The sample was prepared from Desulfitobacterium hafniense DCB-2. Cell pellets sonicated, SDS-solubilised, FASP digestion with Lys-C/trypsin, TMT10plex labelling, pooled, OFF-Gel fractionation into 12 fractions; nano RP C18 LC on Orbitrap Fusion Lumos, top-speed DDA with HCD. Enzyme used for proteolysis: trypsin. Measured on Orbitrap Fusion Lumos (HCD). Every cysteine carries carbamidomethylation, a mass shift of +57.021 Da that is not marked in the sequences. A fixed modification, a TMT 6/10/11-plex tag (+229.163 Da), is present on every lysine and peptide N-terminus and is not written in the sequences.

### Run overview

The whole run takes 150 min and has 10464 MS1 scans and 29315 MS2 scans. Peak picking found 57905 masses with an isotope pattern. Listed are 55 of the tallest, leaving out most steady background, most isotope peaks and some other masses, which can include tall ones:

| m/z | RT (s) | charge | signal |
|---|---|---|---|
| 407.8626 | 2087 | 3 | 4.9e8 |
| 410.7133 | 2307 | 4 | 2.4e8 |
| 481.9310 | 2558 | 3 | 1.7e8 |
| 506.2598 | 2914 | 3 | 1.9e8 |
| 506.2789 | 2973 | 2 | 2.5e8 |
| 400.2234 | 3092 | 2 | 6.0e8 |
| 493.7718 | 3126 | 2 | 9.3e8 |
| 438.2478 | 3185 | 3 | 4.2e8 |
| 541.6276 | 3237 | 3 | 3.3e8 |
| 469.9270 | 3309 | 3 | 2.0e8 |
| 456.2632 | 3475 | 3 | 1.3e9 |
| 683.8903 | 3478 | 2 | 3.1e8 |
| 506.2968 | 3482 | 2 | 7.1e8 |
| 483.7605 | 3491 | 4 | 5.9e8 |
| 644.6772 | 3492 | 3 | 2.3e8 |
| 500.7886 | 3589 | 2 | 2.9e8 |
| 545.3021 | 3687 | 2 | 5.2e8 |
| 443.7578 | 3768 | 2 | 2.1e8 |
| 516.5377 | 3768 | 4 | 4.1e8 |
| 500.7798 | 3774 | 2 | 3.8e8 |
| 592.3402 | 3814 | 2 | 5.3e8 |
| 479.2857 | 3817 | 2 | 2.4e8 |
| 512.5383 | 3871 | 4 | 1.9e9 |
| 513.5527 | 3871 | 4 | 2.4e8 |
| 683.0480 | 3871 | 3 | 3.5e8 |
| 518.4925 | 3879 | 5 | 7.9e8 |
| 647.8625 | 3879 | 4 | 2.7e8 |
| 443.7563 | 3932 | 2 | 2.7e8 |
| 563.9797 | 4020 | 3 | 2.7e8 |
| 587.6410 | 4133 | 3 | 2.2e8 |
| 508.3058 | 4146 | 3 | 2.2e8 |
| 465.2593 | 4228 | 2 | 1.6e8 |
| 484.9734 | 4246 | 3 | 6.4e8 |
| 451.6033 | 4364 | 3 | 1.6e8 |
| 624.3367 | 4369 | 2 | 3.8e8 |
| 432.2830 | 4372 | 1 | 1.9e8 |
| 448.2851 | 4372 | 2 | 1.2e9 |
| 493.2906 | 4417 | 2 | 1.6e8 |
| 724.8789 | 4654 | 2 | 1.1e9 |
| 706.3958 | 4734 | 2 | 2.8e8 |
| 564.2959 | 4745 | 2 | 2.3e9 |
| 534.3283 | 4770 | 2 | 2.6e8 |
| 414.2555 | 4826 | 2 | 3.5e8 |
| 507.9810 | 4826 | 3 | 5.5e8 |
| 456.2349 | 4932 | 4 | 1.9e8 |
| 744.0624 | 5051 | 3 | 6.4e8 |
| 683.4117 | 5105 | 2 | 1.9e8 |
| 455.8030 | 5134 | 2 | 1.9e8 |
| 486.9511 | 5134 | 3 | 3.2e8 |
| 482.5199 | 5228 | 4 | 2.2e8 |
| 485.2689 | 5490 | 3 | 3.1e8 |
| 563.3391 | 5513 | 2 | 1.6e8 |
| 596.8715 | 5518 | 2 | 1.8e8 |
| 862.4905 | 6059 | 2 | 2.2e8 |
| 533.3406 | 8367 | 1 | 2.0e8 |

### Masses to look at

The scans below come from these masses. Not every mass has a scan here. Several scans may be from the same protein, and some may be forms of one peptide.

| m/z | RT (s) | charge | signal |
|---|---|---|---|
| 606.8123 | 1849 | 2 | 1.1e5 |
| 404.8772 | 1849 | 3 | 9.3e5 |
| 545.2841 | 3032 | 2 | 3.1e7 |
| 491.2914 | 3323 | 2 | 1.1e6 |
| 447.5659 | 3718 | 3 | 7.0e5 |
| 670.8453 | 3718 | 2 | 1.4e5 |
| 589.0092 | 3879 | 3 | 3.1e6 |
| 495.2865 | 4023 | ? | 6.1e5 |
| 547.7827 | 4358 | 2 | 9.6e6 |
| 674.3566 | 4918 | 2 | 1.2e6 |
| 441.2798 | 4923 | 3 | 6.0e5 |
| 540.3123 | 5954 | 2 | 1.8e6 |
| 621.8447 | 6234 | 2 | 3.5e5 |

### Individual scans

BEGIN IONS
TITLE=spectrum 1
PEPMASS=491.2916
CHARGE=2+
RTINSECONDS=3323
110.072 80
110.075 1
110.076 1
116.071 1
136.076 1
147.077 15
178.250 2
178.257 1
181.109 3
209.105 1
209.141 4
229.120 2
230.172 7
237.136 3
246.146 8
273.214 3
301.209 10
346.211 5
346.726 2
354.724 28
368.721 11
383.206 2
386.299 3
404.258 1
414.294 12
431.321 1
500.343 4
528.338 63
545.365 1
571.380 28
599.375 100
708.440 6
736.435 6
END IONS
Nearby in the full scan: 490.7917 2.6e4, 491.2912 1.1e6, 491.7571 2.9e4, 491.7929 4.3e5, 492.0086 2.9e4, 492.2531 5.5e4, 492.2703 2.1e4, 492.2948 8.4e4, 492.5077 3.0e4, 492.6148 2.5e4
Putative IDs:
1) AINAHVQ [0.99]
Source protein: Cysteine--tRNA ligase (cysS, B8G1U2)
Fragment matches: 110.07 imm H, 147.08 y1+, 181.11 internal-AH-CO, 209.11 internal-AH, 209.14 internal-HV-CO, 229.12 y2-NH3+, 230.17 tag ion, 237.14 internal-HV, 246.15 y2+, 273.21 a1+, 301.21 b1+, 368.72 b5++, 383.21 y3+, 386.30 a2+, 414.29 b2+, 500.34 a3+, 528.34 b3+, 571.38 a4+, 599.38 b4+, 708.44 a5+, 736.44 b5+

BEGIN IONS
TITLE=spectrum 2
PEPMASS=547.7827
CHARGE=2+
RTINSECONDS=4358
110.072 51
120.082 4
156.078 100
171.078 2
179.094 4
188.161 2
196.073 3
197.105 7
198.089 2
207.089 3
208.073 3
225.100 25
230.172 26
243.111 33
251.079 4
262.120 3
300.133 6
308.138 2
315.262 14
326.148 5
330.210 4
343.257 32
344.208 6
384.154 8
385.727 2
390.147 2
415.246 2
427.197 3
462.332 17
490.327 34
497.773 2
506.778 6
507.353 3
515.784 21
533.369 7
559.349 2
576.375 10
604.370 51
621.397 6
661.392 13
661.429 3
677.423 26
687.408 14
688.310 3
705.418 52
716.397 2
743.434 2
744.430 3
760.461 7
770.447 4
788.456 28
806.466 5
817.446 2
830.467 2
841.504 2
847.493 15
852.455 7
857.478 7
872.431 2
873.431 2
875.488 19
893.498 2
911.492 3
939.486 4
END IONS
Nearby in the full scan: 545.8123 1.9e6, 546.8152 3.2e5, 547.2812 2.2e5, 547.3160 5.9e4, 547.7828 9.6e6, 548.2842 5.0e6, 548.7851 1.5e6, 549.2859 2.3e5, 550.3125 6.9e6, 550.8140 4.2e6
Putative IDs:
1) LFNTM[Oxidation]SH [0.99]
Source protein: Cysteine--tRNA ligase (cysS, B8G1U2)
Fragment matches: 110.07 imm H, 120.08 imm F, 156.08 y1+, 225.10 y2-H2O+, 230.17 tag ion, 243.11 y2+, 262.12 internal-FN, 315.26 a1+, 326.15 y3-CH4SO+, 343.26 b1+, 390.15 y3+, 427.20 y4-CH4SO+, 462.33 a2+, 490.33 b2+, 515.78 p-CH4SO++, 576.38 a3+, 604.37 b3+, 677.42 a4+, 687.41 b4-H2O+, 688.31 y6-CH4SO+, 705.42 b4+, 788.46 b5-CH4SO+, 852.46 b5+, 875.49 b6-CH4SO+, 911.49 a6+, 939.49 b6+

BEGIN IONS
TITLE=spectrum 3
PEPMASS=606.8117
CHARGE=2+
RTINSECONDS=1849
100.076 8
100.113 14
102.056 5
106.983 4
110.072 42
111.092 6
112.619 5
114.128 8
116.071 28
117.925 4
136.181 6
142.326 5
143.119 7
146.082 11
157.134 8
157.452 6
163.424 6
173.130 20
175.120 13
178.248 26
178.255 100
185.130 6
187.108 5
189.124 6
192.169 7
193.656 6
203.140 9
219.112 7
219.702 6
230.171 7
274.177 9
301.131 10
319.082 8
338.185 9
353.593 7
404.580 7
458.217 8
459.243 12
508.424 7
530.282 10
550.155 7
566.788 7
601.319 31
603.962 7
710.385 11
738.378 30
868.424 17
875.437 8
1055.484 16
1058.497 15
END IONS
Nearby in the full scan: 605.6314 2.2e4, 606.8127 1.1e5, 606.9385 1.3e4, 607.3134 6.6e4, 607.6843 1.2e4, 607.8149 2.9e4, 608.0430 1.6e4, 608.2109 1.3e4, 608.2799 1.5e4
Putative IDs:
1) DNAAHHYR [0.99]
Source protein: Putative zinc-finger domain-containing protein (Dhaf_0765, B8FW43)
Fragment matches: 110.07 imm H, 175.12 y1+, 230.17 tag ion, 338.19 y2+, 458.22 y3-NH3+, 459.24 b2+, 530.28 b3+, 601.32 b4+, 710.39 a5+, 738.38 b5+, 868.42 y7+, 875.44 b6+

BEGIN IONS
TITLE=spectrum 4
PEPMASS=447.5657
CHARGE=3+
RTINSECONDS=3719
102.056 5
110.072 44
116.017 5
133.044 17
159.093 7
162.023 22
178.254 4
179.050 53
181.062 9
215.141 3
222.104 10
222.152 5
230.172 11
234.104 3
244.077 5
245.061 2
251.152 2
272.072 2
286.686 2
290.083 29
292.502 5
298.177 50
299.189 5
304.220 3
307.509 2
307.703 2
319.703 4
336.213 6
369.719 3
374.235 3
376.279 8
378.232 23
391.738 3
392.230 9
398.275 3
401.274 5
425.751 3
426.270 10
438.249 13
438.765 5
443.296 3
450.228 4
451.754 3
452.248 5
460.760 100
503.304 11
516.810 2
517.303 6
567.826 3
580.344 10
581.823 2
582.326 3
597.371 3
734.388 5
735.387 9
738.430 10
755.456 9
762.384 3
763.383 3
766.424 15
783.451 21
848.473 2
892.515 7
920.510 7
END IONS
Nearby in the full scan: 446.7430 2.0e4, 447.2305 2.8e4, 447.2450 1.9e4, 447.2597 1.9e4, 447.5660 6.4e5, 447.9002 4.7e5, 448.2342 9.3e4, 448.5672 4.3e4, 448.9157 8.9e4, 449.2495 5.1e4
Putative IDs:
1) GRPGWHIEC [0.99]
Source protein: Cysteine--tRNA ligase (cysS, B8G1U2)
Fragment matches: 102.06 imm E, 110.07 imm H, 133.04 imm C(cam), 159.09 imm W, 179.05 y1+, 222.15 b2++, 230.17 tag ion, 251.15 internal-HI, 290.08 y2-H2O+, 299.19 b4++, 392.23 b5++, 426.27 b2-NH3+, 443.30 b2+, 451.75 b6-H2O++, 452.25 b6-NH3++, 460.76 b6++, 517.30 b7++, 580.34 b4-NH3+, 581.82 b8++, 582.33 b8++ isotope, 597.37 b4+, 755.46 a5+, 766.42 b5-NH3+, 783.45 b5+, 892.52 a6+, 920.51 b6+

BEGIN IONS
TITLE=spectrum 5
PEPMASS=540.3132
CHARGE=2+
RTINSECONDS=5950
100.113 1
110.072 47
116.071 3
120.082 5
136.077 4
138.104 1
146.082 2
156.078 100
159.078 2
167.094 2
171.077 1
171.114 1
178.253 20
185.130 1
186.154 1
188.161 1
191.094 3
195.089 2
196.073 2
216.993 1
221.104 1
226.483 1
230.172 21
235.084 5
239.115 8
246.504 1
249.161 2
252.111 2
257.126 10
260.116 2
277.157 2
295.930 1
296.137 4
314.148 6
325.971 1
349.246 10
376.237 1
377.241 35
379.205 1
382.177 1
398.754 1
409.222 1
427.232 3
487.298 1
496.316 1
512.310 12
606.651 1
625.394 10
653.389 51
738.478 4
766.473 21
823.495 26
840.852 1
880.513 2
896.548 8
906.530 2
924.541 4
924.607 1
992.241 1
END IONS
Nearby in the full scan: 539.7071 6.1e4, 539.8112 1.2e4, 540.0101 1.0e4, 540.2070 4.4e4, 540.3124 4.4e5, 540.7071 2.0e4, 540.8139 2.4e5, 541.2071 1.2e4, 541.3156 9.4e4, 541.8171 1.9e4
Putative IDs:
1) FYLLGTH [0.95]
Source protein: Cysteine--tRNA ligase (cysS, B8G1U2)
Fragment matches: 110.07 imm H, 120.08 imm F, 136.08 imm Y, 156.08 y1+, 159.08 internal-GT, 171.11 internal-LG, 230.17 tag ion, 239.12 y2-H2O+, 249.16 internal-YL-CO, 257.13 y2+, 277.16 internal-YL, 296.14 y3-H2O+, 314.15 y3+, 349.25 a1+, 377.24 b1+, 409.22 y4-H2O+, 427.23 y4+, 512.31 a2+, 625.39 a3+, 653.39 b3+, 738.48 a4+, 766.47 b4+, 823.50 b5+, 896.55 a6+, 906.53 b6-H2O+, 924.54 b6+

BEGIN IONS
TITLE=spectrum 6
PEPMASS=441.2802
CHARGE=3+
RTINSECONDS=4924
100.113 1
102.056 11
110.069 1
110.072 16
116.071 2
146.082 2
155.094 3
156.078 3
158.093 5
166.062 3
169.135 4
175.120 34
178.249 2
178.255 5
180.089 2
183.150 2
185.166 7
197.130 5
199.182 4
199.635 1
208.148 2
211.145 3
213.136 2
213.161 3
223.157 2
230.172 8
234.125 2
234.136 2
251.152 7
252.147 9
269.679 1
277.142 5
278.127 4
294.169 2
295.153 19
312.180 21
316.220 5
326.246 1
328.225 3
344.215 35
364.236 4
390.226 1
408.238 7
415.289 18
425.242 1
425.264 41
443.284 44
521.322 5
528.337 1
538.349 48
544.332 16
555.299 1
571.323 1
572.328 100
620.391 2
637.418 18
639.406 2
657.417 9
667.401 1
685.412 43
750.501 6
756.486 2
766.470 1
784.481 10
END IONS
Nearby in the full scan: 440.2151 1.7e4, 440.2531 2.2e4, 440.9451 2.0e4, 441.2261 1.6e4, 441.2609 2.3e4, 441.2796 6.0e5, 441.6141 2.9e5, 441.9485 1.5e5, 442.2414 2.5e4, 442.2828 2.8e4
Putative IDs:
1) NVELVIIHR [0.99]
Source protein: Transcriptional regulator, TetR family (Dhaf_0605, B8FV25)
Fragment matches: 102.06 imm E, 110.07 imm H, 158.09 y1-NH3+, 175.12 y1+, 185.17 internal-LV-CO, 213.14 y3++, 213.16 internal-LV, 223.16 internal-IH-CO, 230.17 tag ion, 251.15 internal-IH, 269.68 y4++, 294.17 y2-H2O+, 295.15 y2-NH3+, 312.18 y2+, 316.22 a1+, 326.25 internal-LVI, 344.22 b1+, 364.24 internal-IIH, 408.24 y3-NH3+, 415.29 a2+, 425.26 y3+, 443.28 b2+, 521.32 y4-NH3+, 538.35 y4+, 544.33 a3+, 555.30 b3-NH3+, 572.33 b3+, 620.39 y5-NH3+, 637.42 y5+, 657.42 a4+, 667.40 b4-H2O+, 685.41 b4+, 750.50 y6+, 756.49 a5+, 766.47 b5-H2O+, 784.48 b5+

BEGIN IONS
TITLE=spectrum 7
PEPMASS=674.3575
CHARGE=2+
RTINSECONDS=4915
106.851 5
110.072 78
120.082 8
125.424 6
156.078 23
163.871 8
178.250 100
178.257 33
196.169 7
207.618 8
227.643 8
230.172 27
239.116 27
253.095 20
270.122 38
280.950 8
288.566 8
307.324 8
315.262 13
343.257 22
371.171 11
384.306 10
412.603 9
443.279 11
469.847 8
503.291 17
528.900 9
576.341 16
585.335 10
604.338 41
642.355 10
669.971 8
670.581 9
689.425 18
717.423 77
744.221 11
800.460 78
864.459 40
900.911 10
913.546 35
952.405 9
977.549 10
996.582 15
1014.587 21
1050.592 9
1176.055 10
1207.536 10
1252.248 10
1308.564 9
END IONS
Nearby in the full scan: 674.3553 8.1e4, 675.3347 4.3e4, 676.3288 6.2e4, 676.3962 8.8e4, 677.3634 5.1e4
Putative IDs:
1) LCTLM[Oxidation]ITHN [0.99]
Source protein: ABC transporter related (Dhaf_4551, B8FWQ4)
Fragment matches: 110.07 imm H, 230.17 tag ion, 253.10 y2-NH3+, 270.12 y2+, 315.26 a1+, 343.26 b1+, 371.17 y3+, 503.29 b2+, 576.34 a3+, 604.34 b3+, 642.36 p-CH4SO++, 689.43 a4+, 717.42 b4+, 800.46 b5-CH4SO+, 864.46 b5+, 913.55 b6-CH4SO+, 977.55 b6+

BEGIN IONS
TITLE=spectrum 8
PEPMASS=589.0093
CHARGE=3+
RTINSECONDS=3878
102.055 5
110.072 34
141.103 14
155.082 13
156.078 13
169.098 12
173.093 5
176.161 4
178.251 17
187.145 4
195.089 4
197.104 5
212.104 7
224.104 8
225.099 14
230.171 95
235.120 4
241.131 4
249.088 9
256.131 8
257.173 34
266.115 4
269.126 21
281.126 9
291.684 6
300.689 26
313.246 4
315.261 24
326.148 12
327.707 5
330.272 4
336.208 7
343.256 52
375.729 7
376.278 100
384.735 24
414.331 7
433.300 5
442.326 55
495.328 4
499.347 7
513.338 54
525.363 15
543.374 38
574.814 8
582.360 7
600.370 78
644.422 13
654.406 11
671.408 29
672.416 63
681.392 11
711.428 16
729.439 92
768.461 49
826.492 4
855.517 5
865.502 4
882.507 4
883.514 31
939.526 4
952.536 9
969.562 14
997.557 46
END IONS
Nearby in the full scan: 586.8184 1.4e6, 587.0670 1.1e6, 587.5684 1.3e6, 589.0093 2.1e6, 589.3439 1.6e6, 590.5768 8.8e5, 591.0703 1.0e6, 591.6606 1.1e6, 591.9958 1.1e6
Putative IDs:
1) IVTEGPGNPASHK [0.99]
Source protein: Tyrosine--tRNA ligase (tyrS, B8FP71)
Fragment matches: 102.06 imm E, 110.07 imm H, 141.10 internal-PA-CO, 155.08 internal-GP, 169.10 internal-PA, 197.10 internal-SH-CO, 212.10 internal-NP, 225.10 internal-SH, 230.17 tag ion, 256.13 internal-PAS, 257.17 y2++, 269.13 internal-PGN, 291.68 y3-H2O++, 300.69 y3++, 315.26 a1+, 326.15 internal-GPGN, 336.21 y4++, 343.26 b1+, 375.73 y5-H2O++, 376.28 y1+, 384.74 y5++, 414.33 a2+, 442.33 b2+, 495.33 y2-H2O+, 513.34 y2+, 525.36 b3-H2O+, 543.37 b3+, 582.36 y3-H2O+, 600.37 y3+, 644.42 a4+, 654.41 b4-H2O+, 671.41 y4+, 672.42 b4+, 711.43 b5-H2O+, 729.44 b5+, 768.46 y5+, 826.49 b6+, 855.52 a7+, 865.50 b7-H2O+, 882.51 y6+, 883.51 b7+, 939.53 y7+, 969.56 a8+, 997.56 b8+

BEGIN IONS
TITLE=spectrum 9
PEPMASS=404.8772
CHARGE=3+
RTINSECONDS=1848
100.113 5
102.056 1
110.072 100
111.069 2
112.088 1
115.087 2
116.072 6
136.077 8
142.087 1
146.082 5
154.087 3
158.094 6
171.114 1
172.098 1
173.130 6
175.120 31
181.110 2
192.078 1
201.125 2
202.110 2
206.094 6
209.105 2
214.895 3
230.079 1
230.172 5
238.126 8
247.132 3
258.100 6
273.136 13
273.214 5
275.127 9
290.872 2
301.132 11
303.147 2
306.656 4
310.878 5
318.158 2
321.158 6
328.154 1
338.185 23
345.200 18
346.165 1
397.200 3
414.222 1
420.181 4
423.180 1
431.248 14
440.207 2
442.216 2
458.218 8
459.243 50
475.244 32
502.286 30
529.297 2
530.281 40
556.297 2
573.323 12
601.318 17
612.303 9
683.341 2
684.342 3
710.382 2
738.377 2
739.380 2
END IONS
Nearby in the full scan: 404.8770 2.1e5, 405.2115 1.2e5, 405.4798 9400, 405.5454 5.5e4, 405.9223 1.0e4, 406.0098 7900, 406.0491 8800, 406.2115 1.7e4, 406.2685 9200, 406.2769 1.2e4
The same neutral mass as scan 3, in a different charge state and at about the same time. Shared peaks include scan 3's b2+, b3+, b4+, b5+, y1+ and y2+.
Putative IDs:
1) DNAAHHYR [0.99]
Source protein: Putative zinc-finger domain-containing protein (Dhaf_0765, B8FW43)
Fragment matches: 110.07 imm H, 112.09 imm R-NH3, 136.08 imm Y, 158.09 y1-NH3+, 175.12 y1+, 181.11 internal-AH-CO, 209.11 internal-AH, 230.17 tag ion, 238.13 y3++, 247.13 internal-HH-CO, 273.14 internal-HY-CO, 275.13 internal-HH, 301.13 internal-HY, 306.66 y4++, 321.16 y2-NH3+, 338.19 y2+, 345.20 b1+, 346.17 internal-AHH, 431.25 a2+, 442.22 b2-NH3+, 458.22 y3-NH3+, 459.24 b2+, 475.24 y3+, 502.29 a3+, 530.28 b3+, 573.32 a4+, 601.32 b4+, 612.30 y4+, 683.34 y5+, 710.38 a5+, 738.38 b5+

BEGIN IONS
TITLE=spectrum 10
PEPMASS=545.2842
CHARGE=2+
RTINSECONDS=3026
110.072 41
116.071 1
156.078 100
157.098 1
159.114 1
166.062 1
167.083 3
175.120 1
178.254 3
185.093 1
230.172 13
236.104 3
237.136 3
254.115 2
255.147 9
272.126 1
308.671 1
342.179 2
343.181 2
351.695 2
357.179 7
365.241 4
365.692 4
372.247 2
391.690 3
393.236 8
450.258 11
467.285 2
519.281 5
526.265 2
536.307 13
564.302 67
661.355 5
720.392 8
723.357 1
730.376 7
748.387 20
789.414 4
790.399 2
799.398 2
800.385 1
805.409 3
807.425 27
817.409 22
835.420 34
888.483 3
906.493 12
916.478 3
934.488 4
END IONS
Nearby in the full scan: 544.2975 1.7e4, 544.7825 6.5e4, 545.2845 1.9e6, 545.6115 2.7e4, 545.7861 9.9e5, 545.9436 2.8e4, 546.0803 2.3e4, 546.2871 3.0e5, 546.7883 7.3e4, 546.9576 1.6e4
Putative IDs:
1) YGNPSSVH [0.99]
Source protein: Cysteine desulfurase IscS (iscS, B8FQR1)
Fragment matches: 110.07 imm H, 156.08 y1+, 157.10 internal-PS-CO, 167.08 internal-PS-H2O, 185.09 internal-PS, 230.17 tag ion, 237.14 y2-H2O+, 254.12 internal-PSS-H2O, 255.15 y2+, 272.13 internal-PSS, 342.18 y3+, 365.24 a1+, 393.24 b1+, 450.26 b2+, 526.27 y5+, 536.31 a3+, 564.30 b3+, 661.36 b4+, 720.39 a5+, 730.38 b5-H2O+, 748.39 b5+, 807.43 a6+, 817.41 b6-H2O+, 835.42 b6+, 906.49 a7+, 916.48 b7-H2O+, 934.49 b7+

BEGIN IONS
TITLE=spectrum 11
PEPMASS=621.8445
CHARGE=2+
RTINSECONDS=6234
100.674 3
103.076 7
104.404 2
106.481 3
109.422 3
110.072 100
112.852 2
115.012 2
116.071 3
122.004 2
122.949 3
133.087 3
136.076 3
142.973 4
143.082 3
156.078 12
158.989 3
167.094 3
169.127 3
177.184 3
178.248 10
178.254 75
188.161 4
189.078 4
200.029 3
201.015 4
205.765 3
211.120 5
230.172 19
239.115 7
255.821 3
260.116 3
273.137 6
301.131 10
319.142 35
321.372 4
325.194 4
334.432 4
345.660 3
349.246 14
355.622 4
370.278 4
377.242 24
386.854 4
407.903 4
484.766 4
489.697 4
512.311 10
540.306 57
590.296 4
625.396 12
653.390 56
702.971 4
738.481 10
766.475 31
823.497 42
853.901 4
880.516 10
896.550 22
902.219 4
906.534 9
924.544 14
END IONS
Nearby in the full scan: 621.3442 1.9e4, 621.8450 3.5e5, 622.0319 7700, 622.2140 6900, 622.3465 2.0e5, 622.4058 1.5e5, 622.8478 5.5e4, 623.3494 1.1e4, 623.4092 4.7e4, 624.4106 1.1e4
Relative to scan 5, this peptide measures about 163.06 Da heavier. The peaks in common include scan 5's b1+, b3+, b4+, b5+ and b6+. Moved by the same mass: that scan's y1+ to 319.14 (y2+ here), y4+ to 590.30 (y5+ here).
Putative IDs:
1) FYLLGTHY [0.95]
Source protein: Cysteine--tRNA ligase (cysS, B8G1U2)
Fragment matches: 110.07 imm H, 136.08 imm Y, 211.12 internal-TH-CO, 230.17 tag ion, 239.12 internal-TH, 301.13 y2-H2O+, 319.14 y2+, 349.25 a1+, 377.24 b1+, 512.31 a2+, 540.31 b2+, 590.30 y5+, 625.40 a3+, 653.39 b3+, 738.48 a4+, 766.48 b4+, 823.50 b5+, 896.55 a6+, 906.53 b6-H2O+, 924.54 b6+

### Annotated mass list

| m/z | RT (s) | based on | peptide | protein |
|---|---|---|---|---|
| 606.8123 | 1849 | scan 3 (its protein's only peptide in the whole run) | DNAAHHYR | Putative zinc-finger domain-containing protein (B8FW43) (rests on one peptide) |
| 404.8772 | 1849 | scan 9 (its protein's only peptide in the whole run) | DNAAHHYR | Putative zinc-finger domain-containing protein (B8FW43) (rests on one peptide) |
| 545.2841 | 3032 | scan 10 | YGNPSSVH | iscS |
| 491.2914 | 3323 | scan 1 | AINAHVQ | cysS |
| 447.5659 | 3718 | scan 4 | GRPGWHIEC | cysS |
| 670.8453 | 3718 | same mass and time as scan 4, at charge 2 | GRPGWHIEC | cysS |
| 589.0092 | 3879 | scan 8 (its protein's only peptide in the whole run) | IVTEGPGNPASHK | tyrS (rests on one peptide) |
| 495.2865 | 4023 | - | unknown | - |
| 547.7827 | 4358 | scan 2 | LFNTM[Oxidation]SH | cysS |
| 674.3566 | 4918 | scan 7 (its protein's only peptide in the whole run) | LCTLM[Oxidation]ITHN | ABC transporter related (B8FWQ4) (rests on one peptide) |
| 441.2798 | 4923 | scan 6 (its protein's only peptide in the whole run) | NVELVIIHR | Transcriptional regulator, TetR family (B8FV25) (rests on one peptide) |
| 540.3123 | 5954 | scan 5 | FYLLGTH | cysS |
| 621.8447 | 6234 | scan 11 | FYLLGTHY | cysS |

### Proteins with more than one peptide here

- Scans 1, 2, 4, 5 and 11: 5 peptides of Cysteine--tRNA ligase (cysS, B8G1U2). These scans cover residues 5-11, 201-209, 292-299 and 381-387 of its 477 residues.